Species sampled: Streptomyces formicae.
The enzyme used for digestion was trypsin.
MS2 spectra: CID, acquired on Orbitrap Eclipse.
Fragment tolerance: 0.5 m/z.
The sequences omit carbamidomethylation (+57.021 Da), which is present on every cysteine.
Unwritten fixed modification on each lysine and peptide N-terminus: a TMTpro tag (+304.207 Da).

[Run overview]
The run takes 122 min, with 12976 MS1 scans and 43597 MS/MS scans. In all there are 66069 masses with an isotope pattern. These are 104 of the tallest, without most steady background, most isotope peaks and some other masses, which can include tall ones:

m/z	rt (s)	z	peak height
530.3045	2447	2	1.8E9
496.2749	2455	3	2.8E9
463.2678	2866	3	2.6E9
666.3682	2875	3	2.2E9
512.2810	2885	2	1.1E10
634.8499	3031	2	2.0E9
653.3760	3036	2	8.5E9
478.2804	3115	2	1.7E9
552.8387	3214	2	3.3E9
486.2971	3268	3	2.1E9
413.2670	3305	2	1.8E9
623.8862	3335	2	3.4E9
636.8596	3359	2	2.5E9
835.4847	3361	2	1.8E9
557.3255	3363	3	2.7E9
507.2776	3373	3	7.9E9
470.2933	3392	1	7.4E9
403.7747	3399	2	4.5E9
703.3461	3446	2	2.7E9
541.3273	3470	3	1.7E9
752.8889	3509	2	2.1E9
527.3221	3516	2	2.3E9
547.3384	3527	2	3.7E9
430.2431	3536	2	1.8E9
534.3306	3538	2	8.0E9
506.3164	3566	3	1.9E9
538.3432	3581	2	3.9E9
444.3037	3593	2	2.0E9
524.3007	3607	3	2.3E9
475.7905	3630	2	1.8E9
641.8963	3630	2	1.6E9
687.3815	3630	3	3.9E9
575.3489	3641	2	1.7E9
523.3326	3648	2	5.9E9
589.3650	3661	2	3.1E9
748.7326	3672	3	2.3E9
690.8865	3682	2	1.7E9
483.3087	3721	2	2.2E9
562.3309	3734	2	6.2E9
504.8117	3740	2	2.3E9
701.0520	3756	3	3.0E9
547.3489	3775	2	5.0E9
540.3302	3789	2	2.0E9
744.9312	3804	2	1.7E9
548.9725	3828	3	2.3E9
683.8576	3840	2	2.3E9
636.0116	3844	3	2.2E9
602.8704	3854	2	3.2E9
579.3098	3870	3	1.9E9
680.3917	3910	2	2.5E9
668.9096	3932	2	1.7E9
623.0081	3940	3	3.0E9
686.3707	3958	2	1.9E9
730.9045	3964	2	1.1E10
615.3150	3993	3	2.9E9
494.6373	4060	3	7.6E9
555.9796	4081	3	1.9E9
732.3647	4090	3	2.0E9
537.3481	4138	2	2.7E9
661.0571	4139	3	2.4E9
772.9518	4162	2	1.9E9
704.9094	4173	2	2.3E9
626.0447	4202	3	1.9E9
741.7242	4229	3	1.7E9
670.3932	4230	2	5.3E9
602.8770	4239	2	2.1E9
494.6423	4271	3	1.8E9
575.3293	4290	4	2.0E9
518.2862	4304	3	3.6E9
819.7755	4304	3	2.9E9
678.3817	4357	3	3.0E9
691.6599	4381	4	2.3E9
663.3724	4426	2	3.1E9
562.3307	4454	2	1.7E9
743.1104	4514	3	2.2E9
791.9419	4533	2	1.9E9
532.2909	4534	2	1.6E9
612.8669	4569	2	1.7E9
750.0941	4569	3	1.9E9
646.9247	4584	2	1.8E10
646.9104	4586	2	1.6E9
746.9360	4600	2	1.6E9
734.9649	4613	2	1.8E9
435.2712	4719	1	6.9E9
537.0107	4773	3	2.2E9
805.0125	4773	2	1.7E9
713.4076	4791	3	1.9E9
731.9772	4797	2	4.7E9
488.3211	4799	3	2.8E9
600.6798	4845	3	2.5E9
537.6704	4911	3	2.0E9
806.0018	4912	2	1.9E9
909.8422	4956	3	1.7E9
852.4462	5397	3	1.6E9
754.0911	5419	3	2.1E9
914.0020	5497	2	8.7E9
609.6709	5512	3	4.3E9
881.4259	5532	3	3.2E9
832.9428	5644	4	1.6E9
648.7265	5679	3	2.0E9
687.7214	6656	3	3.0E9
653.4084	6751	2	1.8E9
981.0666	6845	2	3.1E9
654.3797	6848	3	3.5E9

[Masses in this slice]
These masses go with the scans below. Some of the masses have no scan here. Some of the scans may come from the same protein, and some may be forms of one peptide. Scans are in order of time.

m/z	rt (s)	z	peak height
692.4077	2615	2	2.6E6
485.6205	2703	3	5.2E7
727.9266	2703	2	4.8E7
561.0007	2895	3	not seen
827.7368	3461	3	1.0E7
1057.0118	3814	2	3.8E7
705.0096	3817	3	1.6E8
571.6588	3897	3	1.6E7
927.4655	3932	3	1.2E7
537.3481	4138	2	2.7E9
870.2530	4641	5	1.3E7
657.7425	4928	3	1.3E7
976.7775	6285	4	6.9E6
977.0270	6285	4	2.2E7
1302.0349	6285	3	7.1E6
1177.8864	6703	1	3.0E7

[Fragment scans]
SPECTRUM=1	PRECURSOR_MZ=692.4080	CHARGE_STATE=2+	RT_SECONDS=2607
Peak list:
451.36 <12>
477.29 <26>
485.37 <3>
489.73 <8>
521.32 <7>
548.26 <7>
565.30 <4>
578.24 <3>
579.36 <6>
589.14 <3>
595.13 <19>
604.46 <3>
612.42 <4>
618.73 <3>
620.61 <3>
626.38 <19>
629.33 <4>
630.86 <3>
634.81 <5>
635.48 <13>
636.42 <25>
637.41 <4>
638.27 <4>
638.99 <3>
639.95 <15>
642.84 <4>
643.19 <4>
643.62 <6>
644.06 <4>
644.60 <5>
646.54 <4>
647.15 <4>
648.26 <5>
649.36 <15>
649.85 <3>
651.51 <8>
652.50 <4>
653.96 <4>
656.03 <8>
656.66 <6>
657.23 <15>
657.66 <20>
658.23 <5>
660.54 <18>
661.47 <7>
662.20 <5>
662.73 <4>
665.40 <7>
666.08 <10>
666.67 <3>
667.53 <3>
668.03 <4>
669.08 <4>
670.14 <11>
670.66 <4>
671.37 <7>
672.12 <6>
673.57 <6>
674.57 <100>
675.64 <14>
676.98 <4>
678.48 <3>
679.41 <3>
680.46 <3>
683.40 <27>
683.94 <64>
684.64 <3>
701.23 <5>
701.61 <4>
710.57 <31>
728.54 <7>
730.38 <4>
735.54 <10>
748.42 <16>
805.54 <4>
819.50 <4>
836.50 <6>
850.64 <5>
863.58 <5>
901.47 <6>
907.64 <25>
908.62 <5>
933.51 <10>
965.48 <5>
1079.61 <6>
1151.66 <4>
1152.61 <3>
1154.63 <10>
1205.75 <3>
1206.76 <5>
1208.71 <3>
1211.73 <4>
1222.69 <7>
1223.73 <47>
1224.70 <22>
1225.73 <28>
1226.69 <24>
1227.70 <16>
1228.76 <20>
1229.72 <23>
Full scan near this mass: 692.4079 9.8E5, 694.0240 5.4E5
Best candidate: GDATVGQK (prob. 99%)
From: D-glycerate 2-kinase (KY5_1623c, A0A291Q4H6)
Ion assignments: 451.36 is y1; 579.36 is y2; 636.42 is y3; 735.54 is y4; 836.50 is y5; 907.64 is y6; 477.29 is b2; 548.26 is b3; 649.36 is b4; 748.42 is b5; 805.54 is b6; 933.51 is b7; 819.50 is y5-NH3; 683.40 is precursor-H2O++; 637.41 is y3 isotope; 908.62 is y6 isotope

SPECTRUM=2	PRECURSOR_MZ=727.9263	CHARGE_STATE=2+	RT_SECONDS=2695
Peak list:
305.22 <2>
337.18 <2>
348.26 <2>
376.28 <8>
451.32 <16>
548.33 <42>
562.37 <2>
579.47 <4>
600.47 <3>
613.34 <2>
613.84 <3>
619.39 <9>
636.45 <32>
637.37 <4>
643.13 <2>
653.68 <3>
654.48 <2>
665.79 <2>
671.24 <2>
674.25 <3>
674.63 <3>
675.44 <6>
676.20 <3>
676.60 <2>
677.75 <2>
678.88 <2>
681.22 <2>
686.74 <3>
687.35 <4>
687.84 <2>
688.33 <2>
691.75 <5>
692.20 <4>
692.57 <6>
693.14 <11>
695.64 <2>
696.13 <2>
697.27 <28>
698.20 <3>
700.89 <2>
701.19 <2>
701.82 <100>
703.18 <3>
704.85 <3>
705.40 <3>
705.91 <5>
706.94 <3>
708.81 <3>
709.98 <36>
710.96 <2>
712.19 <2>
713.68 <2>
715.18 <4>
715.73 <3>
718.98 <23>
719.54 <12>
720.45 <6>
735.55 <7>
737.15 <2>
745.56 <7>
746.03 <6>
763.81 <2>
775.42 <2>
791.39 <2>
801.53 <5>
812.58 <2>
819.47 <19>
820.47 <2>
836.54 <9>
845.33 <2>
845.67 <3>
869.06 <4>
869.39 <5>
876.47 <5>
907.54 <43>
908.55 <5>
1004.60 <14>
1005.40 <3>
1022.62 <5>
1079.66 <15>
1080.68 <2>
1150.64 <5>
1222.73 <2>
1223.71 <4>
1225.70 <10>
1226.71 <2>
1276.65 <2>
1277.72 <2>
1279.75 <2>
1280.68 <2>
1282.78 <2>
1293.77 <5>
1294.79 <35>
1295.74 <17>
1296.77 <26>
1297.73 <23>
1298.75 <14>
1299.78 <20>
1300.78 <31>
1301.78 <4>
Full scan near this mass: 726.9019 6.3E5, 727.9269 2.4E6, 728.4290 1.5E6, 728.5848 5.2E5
Against scan 1, the neutral mass is about 71.04 Da heavier. The peaks in common include scan 1's y1, y2, y3, y4, y5 and y6. Shifted by that mass: scan 1's b2 to 548.33 (b3 here), b3 to 619.39 (b4 here), b4 to 720.45 (b5 here), b5 to 819.47 (b6 here), b6 to 876.47 (b7 here).
Best candidate: AGDATVGQK (prob. 99%)
From: D-glycerate 2-kinase (KY5_1623c, A0A291Q4H6)
Ion assignments: 451.32 is y1; 579.47 is y2; 636.45 is y3; 735.55 is y4; 836.54 is y5; 907.54 is y6; 1022.62 is y7; 1079.66 is y8; 376.28 is b1; 548.33 is b3; 619.39 is b4; 720.45 is b5; 819.47 is b6; 876.47 is b7; 1004.60 is b8; 801.53 is b6-H2O; 718.98 is precursor-H2O++; 637.37 is y3 isotope; 820.47 is b6 isotope; 908.55 is y6 isotope; 1080.68 is y8 isotope

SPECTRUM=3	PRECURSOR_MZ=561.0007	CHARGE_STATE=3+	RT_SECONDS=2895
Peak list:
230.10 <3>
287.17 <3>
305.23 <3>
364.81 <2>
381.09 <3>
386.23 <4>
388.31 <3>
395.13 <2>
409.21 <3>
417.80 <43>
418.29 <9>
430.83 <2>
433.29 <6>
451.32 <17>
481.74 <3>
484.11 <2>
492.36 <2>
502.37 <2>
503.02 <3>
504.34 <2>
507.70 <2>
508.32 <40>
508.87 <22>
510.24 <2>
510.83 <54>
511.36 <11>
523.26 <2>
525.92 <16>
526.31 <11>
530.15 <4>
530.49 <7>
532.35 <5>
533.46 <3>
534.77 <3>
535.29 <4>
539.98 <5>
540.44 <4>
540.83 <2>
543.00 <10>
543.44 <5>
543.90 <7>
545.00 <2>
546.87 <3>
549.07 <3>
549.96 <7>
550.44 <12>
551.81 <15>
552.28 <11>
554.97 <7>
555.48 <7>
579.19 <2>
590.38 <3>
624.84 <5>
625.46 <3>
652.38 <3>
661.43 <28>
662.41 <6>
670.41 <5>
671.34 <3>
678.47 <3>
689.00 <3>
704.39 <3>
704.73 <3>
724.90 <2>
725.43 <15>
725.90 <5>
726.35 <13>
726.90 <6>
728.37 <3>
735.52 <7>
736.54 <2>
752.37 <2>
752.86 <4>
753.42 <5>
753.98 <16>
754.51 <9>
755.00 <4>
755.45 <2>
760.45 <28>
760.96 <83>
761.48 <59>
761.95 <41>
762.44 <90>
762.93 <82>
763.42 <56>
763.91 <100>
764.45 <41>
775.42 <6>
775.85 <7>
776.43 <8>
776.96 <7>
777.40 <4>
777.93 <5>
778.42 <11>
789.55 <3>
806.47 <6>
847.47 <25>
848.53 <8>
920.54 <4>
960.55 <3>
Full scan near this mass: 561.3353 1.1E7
Best candidate: QVEGELNKR (prob. 90%)
From: Putative sugar transporter sugar binding protein (KY5_5359, A0A291QFS3)
Ion assignments: 417.80 is y4++; 510.83 is y6++; 433.29 is b1; 532.35 is b2; 661.43 is b3; 847.47 is b5; 960.55 is b6; 753.98 is b8++; 662.41 is b3 isotope; 848.53 is b5 isotope

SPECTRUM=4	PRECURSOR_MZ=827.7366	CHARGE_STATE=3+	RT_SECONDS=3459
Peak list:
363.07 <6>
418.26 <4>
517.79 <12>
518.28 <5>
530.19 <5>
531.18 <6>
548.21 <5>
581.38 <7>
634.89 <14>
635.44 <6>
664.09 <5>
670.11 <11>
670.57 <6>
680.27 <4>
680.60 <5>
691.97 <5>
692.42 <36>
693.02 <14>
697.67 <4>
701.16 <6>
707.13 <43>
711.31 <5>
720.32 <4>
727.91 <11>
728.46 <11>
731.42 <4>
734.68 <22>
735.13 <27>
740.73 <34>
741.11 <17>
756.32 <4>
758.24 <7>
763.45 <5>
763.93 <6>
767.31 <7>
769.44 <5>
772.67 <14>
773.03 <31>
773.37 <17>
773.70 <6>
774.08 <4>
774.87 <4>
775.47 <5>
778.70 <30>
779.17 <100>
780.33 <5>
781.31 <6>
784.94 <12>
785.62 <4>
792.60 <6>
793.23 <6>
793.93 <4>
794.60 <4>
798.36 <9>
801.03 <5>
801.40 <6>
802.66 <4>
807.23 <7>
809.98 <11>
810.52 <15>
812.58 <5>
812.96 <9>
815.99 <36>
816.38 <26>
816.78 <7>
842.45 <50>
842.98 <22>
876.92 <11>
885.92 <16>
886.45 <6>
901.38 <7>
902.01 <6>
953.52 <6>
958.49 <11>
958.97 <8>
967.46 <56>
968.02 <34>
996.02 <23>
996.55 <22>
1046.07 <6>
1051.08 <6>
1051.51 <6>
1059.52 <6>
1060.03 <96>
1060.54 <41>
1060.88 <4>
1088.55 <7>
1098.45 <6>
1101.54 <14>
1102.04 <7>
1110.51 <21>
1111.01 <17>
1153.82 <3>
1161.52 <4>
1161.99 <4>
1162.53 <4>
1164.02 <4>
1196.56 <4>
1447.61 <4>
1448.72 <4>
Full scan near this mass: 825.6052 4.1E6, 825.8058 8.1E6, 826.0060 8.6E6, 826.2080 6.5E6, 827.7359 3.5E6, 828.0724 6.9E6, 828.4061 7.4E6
Best candidate: LYVPTRPHDAGGDSYGQTNE (prob. 99%)
From: Pyrrolo-quinoline quinone repeat domain-containing protein (KY5_3345c, A0A291QA52)
Ion assignments: 363.07 is y3; 548.21 is y5; 711.31 is y6; 798.36 is y7; 1098.45 is y11; 1447.61 is y14; 901.38 is y17++; 418.26 is b1; 581.38 is b2; 680.60 is b3; 634.89 is b8++; 692.42 is b9++; 727.91 is b10++; 784.94 is b12++; 842.45 is b13++; 885.92 is b14++; 967.46 is b15++; 996.02 is b16++; 1060.03 is b17++; 707.13 is b17+++; 1110.51 is b18++; 740.73 is b18+++; 779.17 is b19+++; 530.19 is y5-H2O; 781.31 is y7-NH3; 876.92 is b14-H2O++; 958.49 is b15-H2O++; 1101.54 is b18-H2O++; 517.79 is b6++ or b12-H2O+++; 1448.72 is y14 isotope

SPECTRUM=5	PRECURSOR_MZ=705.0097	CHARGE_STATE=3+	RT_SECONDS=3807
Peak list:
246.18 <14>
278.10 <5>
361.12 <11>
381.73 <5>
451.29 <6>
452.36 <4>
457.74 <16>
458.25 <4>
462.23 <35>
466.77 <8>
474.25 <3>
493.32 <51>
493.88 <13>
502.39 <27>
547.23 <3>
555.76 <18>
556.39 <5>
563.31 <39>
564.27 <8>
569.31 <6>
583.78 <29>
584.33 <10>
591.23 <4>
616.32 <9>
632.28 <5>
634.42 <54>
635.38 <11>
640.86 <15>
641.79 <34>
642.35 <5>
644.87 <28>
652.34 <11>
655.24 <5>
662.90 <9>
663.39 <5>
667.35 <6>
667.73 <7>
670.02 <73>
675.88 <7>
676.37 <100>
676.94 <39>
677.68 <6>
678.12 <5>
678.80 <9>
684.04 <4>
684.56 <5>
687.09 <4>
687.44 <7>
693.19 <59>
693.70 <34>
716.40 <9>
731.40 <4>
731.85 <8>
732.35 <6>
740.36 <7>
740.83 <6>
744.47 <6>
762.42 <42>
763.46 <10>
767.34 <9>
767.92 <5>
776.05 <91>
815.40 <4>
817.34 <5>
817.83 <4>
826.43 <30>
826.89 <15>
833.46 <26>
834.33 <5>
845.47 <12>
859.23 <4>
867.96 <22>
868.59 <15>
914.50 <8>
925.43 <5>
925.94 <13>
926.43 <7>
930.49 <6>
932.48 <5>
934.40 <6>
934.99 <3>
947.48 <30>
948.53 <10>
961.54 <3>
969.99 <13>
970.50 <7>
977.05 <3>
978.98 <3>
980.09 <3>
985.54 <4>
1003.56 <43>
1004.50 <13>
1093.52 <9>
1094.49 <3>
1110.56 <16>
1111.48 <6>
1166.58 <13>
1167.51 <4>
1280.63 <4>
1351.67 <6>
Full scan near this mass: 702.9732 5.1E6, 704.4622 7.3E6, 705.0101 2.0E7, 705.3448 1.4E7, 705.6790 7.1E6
Best candidate: TYFESAYNAQATTDAR (prob. 99%)
From: Acyl carrier protein (KY5_7991, A0A291QMS7)
Ion assignments: 246.18 is y2; 361.12 is y3; 462.23 is y4; 563.31 is y5; 634.42 is y6; 762.42 is y7; 381.73 is y7++; 833.46 is y8; 947.48 is y9; 474.25 is y9++; 1110.56 is y10; 555.76 is y10++; 591.23 is y11++; 569.31 is b2; 716.40 is b3; 845.47 is b4; 932.48 is b5; 466.77 is b5++; 1003.56 is b6; 502.39 is b6++; 1166.58 is b7; 583.78 is b7++; 1280.63 is b8; 640.86 is b8++; 1351.67 is b9; 676.37 is b9++; 740.36 is b10++; 776.05 is b11++; 826.43 is b12++; 969.99 is b15++; 616.32 is y6-H2O; 744.47 is y7-H2O; 815.40 is y8-H2O; 930.49 is y9-NH3; 1093.52 is y10-NH3; 914.50 is b5-H2O; 985.54 is b6-H2O; 731.40 is b10-H2O++; 867.96 is b13-H2O++; 564.27 is y5 isotope; 635.38 is y6 isotope; 763.46 is y7 isotope; 834.33 is y8 isotope; 948.53 is y9 isotope; 1004.50 is b6 isotope; 1094.49 is y10-NH3 isotope; 1111.48 is y10 isotope; 1167.51 is b7 isotope

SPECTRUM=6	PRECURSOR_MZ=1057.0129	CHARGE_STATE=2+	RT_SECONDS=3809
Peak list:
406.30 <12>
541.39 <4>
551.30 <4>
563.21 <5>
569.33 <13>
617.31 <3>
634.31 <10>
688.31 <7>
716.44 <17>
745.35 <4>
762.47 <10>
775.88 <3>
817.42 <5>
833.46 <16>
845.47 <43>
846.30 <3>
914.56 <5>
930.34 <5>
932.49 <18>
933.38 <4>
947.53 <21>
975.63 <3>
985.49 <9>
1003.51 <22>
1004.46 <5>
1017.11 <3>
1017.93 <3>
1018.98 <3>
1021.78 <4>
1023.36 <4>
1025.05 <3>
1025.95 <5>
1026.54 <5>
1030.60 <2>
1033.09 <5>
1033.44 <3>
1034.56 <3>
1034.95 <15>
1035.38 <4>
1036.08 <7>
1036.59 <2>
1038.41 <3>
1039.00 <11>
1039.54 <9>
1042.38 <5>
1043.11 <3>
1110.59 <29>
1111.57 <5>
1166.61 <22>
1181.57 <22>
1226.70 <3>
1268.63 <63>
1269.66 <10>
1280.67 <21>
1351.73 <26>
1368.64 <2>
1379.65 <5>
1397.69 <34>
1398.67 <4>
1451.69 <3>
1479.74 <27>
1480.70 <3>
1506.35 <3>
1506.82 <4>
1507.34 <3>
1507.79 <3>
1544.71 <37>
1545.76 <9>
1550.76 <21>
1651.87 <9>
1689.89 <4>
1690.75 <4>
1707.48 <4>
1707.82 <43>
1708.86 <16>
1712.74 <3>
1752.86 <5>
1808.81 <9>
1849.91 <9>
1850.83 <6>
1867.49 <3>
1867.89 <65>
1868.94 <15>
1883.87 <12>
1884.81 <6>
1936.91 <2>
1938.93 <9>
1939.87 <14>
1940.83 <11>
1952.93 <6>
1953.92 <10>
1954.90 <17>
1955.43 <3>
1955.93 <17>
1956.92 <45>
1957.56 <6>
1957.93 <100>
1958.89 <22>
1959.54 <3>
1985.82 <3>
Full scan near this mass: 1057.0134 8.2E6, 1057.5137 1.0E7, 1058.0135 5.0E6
The same neutral mass as scan 5, in a different charge state and at about the same time. Shared peaks include that scan's b8, b9, y5, y6, y7, y8, y9 and y10.
Best candidate: TYFESAYNAQATTDAR (prob. 99%)
From: Acyl carrier protein (KY5_7991, A0A291QMS7)
Ion assignments: 563.21 is y5; 634.31 is y6; 762.47 is y7; 833.46 is y8; 947.53 is y9; 1110.59 is y10; 1181.57 is y11; 1268.63 is y12; 1397.69 is y13; 1544.71 is y14; 1707.82 is y15; 406.30 is b1; 569.33 is b2; 716.44 is b3; 845.47 is b4; 932.49 is b5; 1003.51 is b6; 1166.61 is b7; 1280.67 is b8; 1351.73 is b9; 1479.74 is b10; 1550.76 is b11; 1651.87 is b12; 1752.86 is b13; 1867.89 is b14; 1938.93 is b15; 617.31 is y6-NH3; 745.35 is y7-NH3; 1379.65 is y13-H2O; 1689.89 is y15-H2O; 551.30 is b2-H2O; 914.56 is b5-H2O; 985.49 is b6-H2O; 1849.91 is b14-H2O; 541.39 is a2; 817.42 is a4; 975.63 is a6; 846.30 is b4 isotope; 933.38 is b5 isotope; 1004.46 is b6 isotope; 1111.57 is y10 isotope; 1269.66 is y12 isotope; 1398.67 is y13 isotope; 1480.70 is b10 isotope; 1545.76 is y14 isotope; 1708.86 is y15 isotope; 1868.94 is b14 isotope

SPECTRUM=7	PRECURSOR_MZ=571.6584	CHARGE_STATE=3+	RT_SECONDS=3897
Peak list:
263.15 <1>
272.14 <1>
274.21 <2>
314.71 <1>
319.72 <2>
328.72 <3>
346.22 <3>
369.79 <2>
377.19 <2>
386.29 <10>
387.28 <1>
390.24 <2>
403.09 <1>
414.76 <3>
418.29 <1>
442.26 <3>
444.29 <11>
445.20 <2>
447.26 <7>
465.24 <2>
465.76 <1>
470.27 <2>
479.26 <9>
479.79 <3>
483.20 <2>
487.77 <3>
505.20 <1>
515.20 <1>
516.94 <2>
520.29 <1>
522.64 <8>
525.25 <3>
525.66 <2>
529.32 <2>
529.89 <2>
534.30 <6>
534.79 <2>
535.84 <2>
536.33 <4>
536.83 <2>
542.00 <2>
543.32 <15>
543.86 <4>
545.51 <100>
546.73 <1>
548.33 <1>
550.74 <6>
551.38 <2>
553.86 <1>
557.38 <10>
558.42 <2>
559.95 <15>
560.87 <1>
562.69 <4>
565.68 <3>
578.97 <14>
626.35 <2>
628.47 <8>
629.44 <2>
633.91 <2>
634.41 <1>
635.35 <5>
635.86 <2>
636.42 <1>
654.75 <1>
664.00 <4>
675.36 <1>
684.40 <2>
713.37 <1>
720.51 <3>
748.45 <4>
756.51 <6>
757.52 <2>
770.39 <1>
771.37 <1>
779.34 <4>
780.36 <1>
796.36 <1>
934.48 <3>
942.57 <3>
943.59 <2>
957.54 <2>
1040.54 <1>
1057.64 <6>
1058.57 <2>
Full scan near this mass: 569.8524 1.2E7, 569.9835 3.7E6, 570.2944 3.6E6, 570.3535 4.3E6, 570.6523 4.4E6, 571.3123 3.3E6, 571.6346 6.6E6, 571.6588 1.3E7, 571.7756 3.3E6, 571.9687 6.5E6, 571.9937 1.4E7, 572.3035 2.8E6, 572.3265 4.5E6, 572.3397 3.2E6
Best candidate: HTLDGEQALGLVR (prob. 99%)
From: Cell envelope-associated transcriptional attenuator LytR-CpsA-Psr (KY5_5476, A0A291QG78)
Ion assignments: 444.29 is y4; 557.38 is y5; 756.51 is y7; 942.57 is y9; 1057.64 is y10; 442.26 is b1; 328.72 is b3++; 386.29 is b4++; 414.76 is b5++; 479.26 is b6++; 578.97 is b8++; 635.35 is b9++; 664.00 is b10++; 720.51 is b11++; 543.32 is b2 or b7++; 445.20 is y4 isotope; 558.42 is y5 isotope; 757.52 is y7 isotope; 943.59 is y9 isotope; 1058.57 is y10 isotope

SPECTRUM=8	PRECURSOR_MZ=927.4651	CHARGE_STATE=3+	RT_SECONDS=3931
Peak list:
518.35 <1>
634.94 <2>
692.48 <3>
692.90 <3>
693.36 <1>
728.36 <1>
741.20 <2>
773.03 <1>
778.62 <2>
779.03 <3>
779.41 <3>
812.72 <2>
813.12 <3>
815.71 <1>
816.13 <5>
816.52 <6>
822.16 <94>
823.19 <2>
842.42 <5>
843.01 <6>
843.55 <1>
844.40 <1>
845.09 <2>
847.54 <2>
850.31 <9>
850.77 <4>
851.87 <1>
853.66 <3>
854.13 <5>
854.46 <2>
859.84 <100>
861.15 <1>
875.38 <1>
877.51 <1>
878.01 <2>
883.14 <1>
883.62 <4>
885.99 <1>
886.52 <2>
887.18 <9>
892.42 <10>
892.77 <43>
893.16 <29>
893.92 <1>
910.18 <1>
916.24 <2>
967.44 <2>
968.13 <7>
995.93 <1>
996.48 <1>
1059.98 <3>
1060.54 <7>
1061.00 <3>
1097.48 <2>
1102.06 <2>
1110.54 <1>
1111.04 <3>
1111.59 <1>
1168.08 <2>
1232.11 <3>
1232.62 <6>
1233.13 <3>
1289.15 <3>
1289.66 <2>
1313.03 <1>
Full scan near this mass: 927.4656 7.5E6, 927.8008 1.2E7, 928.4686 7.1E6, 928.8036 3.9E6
Relative to scan 4, this peptide measures about 299.19 Da heavier. The peaks in common include scan 4's b9++, b13++, b15++ and b17++.
Best candidate: LYVPTRPHDAGGDSYGQTNEIVS (prob. 90%)
From: Pyrrolo-quinoline quinone repeat domain-containing protein (KY5_3345c, A0A291QA52)
Ion assignments: 692.48 is b9++; 842.42 is b13++; 967.44 is b15++; 1059.98 is b17++; 1232.11 is b20++; 822.16 is b20+++; 859.84 is b21+++; 892.77 is b22+++

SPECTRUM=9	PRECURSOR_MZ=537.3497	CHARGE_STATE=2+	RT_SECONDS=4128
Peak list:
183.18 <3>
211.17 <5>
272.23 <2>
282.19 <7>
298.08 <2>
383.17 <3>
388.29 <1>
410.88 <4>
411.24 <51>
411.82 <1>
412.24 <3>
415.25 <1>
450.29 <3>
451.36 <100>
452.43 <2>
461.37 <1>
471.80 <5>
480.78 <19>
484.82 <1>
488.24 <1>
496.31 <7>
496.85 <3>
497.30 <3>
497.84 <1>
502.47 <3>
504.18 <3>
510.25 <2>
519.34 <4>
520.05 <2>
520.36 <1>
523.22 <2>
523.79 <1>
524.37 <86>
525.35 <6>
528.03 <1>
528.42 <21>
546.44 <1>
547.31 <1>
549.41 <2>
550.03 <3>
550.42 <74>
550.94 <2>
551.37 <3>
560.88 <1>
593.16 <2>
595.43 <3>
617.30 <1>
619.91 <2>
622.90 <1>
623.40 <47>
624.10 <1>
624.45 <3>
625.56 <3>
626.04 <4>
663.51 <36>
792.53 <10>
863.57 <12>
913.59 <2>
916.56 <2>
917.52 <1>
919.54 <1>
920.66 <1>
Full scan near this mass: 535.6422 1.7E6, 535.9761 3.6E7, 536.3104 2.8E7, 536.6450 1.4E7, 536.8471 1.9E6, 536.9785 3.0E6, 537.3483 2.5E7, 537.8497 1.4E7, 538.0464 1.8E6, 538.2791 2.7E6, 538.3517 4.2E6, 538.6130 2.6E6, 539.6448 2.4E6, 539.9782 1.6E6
Best candidate: no peptide assigned

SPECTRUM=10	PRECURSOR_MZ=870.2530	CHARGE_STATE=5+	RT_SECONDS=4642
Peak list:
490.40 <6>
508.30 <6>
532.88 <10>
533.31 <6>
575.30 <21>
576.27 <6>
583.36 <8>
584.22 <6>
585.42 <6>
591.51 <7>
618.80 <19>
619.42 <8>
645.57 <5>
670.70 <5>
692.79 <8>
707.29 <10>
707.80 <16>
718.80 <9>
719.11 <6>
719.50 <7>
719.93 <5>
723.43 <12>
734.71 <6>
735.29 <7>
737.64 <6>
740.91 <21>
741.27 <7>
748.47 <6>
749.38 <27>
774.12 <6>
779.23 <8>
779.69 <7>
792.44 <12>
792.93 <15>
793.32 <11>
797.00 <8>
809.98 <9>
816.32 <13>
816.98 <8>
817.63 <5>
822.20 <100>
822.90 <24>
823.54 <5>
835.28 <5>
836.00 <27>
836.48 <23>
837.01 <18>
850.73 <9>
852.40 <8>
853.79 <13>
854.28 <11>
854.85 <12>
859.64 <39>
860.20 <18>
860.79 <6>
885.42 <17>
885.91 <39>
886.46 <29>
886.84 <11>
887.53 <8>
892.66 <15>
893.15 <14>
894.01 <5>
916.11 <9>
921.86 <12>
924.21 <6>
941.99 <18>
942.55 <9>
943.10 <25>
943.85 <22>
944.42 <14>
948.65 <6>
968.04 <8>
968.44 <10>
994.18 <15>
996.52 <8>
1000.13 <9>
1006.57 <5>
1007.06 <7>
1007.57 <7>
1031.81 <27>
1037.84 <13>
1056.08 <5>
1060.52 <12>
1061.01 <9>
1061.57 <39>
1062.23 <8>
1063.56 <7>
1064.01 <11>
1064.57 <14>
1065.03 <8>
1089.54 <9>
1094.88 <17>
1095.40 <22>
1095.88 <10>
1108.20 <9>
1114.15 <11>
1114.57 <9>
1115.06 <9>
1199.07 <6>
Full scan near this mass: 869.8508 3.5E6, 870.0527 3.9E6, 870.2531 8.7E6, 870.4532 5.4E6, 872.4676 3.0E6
Best candidate: LYVPTRPHDAGGDSYGQTNEIVSFSLATGKPTSDR with an M+2 precursor (prob. 85%)
From: Pyrrolo-quinoline quinone repeat domain-containing protein (KY5_3345c, A0A291QA52)
Ion assignments: 575.30 is y5; 1007.57 is y6; 1064.57 is y7; 1063.56 is y17++; 1114.15 is y18++; 822.20 is b20+++; 859.64 is b21+++; 885.91 is b14++ or y14++; 576.27 is y5 isotope

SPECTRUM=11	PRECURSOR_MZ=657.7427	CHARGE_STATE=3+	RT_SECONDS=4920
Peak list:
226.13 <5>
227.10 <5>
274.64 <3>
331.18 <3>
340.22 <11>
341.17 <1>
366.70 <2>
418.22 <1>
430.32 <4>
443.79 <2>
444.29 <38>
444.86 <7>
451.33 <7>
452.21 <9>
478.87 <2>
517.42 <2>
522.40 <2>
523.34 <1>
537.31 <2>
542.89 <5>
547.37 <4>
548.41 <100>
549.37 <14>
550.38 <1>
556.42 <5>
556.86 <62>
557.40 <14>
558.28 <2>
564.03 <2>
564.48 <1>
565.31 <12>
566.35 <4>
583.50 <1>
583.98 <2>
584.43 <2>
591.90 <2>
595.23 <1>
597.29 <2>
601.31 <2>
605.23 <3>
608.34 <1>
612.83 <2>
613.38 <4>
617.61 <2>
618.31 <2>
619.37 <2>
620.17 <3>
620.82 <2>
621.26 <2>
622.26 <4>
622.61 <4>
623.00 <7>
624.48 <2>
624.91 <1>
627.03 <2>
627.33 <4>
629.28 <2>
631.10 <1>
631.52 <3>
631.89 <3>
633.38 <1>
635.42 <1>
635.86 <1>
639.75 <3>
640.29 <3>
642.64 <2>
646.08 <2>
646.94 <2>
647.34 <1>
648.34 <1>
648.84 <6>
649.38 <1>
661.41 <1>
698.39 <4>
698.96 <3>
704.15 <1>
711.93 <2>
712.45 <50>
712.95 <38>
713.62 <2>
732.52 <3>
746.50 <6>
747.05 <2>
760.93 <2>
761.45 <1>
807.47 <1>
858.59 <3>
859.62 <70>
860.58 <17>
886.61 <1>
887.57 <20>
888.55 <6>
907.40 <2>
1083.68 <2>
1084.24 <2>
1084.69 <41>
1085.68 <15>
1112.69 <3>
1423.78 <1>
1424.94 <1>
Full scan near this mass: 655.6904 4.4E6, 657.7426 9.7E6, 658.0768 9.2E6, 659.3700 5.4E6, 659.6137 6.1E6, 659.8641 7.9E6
Best candidate: IVTQLPQPEIPK (prob. 99%)
From: Pyrrolo-quinoline quinone repeat domain-containing protein (KY5_3345c, A0A291QA52)
Ion assignments: 451.33 is y1; 226.13 is y1++; 548.41 is y2; 274.64 is y2++; 331.18 is y3++; 887.57 is y5; 444.29 is y5++; 1112.69 is y7; 556.86 is y7++; 613.38 is y8++; 746.50 is b4; 859.62 is b5; 1084.69 is b7; 542.89 is b7++; 712.45 is b10++; 760.93 is b11++; 549.37 is y2 isotope; 860.58 is b5 isotope; 888.55 is y5 isotope; 1085.68 is b7 isotope

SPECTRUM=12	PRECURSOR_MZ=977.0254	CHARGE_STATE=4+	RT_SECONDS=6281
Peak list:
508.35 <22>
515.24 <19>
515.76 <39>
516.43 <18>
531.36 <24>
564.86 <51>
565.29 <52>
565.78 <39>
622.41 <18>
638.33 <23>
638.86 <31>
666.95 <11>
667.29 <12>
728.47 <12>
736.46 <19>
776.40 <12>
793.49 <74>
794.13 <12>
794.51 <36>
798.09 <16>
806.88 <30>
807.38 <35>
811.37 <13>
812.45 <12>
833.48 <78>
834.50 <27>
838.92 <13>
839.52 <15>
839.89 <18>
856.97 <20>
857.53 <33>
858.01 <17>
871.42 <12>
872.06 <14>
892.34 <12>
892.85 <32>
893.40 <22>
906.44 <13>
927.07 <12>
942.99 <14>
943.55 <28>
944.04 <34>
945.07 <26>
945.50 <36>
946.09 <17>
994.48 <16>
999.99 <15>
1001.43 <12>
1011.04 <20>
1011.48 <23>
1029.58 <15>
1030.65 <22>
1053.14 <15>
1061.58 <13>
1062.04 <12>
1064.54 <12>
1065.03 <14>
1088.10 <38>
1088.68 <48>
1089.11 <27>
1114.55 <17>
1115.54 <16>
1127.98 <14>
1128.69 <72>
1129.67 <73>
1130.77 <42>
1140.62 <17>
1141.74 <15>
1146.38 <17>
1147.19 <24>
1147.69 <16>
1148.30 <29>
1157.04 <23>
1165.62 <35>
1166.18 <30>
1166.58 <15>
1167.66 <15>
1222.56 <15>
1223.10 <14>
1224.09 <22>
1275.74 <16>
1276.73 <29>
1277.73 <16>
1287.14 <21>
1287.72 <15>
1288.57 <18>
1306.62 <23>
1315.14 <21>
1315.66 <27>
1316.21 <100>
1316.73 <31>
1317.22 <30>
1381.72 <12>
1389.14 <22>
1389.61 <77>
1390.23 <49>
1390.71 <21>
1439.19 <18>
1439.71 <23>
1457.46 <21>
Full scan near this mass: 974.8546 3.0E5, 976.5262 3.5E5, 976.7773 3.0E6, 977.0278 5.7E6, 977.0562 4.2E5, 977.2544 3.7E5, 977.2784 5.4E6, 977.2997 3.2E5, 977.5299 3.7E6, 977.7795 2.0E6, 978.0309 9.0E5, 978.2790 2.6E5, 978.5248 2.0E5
Best candidate: IISTNPVVFGQDTTEITATGVTDVFSLGNNGK with an M+1 precursor (prob. 40%) or IISTN(deam)PVVFGQDTTEITATGVTDVFSLGNNGK (prob. 20%) or IISTNPVVFGQ(deam)DTTEITATGVTDVFSLGNNGK (prob. 15%)
From: Pyrrolo-quinoline quinone repeat domain-containing protein (KY5_3345c, A0A291QA52), if the peptide is right
Ion assignments (first sequence): 508.35 is y2; 622.41 is y3; 736.46 is y4; 793.49 is y5; 906.44 is y6; 1140.62 is y8; 942.99 is y16++; 1114.55 is y19++; 1315.14 is y23++; 531.36 is b2; 833.48 is b5; 1029.58 is b7; 1128.69 is b8; 1147.19 is b19++; 1222.56 is y21++ or y9-NH3; 1275.74 is b9 or b22++; 834.50 is b5 isotope; 1141.74 is y8 isotope

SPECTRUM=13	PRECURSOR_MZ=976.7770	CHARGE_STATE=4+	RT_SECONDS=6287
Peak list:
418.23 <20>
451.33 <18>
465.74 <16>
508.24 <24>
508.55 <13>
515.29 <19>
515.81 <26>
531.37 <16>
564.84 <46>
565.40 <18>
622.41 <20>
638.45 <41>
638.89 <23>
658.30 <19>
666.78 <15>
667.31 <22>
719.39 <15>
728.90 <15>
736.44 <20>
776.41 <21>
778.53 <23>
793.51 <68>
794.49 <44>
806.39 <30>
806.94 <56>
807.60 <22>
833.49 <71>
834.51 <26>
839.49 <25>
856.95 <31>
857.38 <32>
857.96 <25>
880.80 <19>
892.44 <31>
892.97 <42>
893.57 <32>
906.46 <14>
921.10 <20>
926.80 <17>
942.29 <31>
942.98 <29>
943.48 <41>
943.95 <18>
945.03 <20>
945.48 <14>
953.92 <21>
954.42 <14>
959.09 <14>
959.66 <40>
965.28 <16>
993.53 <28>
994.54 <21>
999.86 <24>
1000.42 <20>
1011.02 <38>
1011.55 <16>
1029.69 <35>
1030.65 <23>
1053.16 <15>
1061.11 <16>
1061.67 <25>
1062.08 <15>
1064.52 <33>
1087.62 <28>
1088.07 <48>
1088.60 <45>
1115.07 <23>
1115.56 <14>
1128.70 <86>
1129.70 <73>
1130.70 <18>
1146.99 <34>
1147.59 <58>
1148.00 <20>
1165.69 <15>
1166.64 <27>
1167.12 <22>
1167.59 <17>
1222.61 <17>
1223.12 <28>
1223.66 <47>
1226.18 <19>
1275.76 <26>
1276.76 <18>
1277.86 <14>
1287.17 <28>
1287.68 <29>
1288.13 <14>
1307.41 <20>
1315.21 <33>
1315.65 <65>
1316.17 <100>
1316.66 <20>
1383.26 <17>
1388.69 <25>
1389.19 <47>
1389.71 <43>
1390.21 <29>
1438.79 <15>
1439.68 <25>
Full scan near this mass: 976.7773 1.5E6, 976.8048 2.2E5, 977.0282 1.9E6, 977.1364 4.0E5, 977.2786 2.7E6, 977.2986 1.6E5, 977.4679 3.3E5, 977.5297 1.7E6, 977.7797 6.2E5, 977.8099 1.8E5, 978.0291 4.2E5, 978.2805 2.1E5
Best candidate: IISTNPVVFGQDTTEITATGVTDVFSLGNNGK (prob. 99%)
From: Pyrrolo-quinoline quinone repeat domain-containing protein (KY5_3345c, A0A291QA52)
Ion assignments: 451.33 is y1; 508.24 is y2; 622.41 is y3; 736.44 is y4; 793.51 is y5; 906.46 is y6; 993.53 is y7; 856.95 is y14++; 943.48 is y16++; 999.86 is y17++; 1064.52 is y18++; 1315.65 is y23++; 1389.19 is y24++; 418.23 is b1; 531.37 is b2; 833.49 is b5; 1029.69 is b7; 1128.70 is b8; 1011.02 is b16++; 1061.11 is b17++; 1147.59 is b19++; 776.41 is y5-NH3; 1011.55 is b7-H2O; 719.39 is b4 or y4-NH3; 1222.61 is y21++ or y9-NH3; 1275.76 is b9 or b22++; 794.49 is y5 isotope; 834.51 is b5 isotope; 994.54 is y7 isotope; 1030.65 is b7 isotope; 1129.70 is b8 isotope

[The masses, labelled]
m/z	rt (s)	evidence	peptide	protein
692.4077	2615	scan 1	GDATVGQK	D-glycerate 2-kinase (A0A291Q4H6)
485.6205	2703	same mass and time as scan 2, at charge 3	AGDATVGQK	D-glycerate 2-kinase (A0A291Q4H6)
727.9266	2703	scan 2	AGDATVGQK	D-glycerate 2-kinase (A0A291Q4H6)
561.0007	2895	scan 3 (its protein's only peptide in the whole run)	QVEGELNKR	Putative sugar transporter sugar binding protein (A0A291QFS3) (rests on one peptide)
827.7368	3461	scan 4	LYVPTRPHDAGGDSYGQTNE	Pyrrolo-quinoline quinone repeat domain-containing protein (A0A291QA52)
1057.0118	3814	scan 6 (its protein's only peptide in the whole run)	TYFESAYNAQATTDAR	Acyl carrier protein (A0A291QMS7) (rests on one peptide)
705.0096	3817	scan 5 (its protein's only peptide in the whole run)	TYFESAYNAQATTDAR	Acyl carrier protein (A0A291QMS7) (rests on one peptide)
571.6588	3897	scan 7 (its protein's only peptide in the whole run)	HTLDGEQALGLVR	Cell envelope-associated transcriptional attenuator LytR-CpsA-Psr (A0A291QG78) (rests on one peptide)
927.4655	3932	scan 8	LYVPTRPHDAGGDSYGQTNEIVS	Pyrrolo-quinoline quinone repeat domain-containing protein (A0A291QA52)
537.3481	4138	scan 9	unknown	-
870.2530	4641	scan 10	LYVPTRPHDAGGDSYGQTNEIVSFSLATGKPTSDR with an M+2 precursor	Pyrrolo-quinoline quinone repeat domain-containing protein (A0A291QA52)
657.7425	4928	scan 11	IVTQLPQPEIPK	Pyrrolo-quinoline quinone repeat domain-containing protein (A0A291QA52)
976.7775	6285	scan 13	IISTNPVVFGQDTTEITATGVTDVFSLGNNGK	Pyrrolo-quinoline quinone repeat domain-containing protein (A0A291QA52)
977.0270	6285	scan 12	IISTNPVVFGQDTTEITATGVTDVFSLGNNGK with an M+1 precursor (only a guess)	Pyrrolo-quinoline quinone repeat domain-containing protein (A0A291QA52), if the peptide is right
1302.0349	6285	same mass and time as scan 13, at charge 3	IISTNPVVFGQDTTEITATGVTDVFSLGNNGK	Pyrrolo-quinoline quinone repeat domain-containing protein (A0A291QA52)
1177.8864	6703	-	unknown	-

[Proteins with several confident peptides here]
- Scans 1 and 2: 2 peptides of D-glycerate 2-kinase (KY5_1623c, A0A291Q4H6). These scans cover residues 263-271 of its 359 residues.
- Scans 4, 8, 10, 11 and 13: 5 peptides of Pyrrolo-quinoline quinone repeat domain-containing protein (KY5_3345c, A0A291QA52). These scans cover residues 229-240, 433-464 and 498-532 of its 633 residues. Scan 12 may belong here too.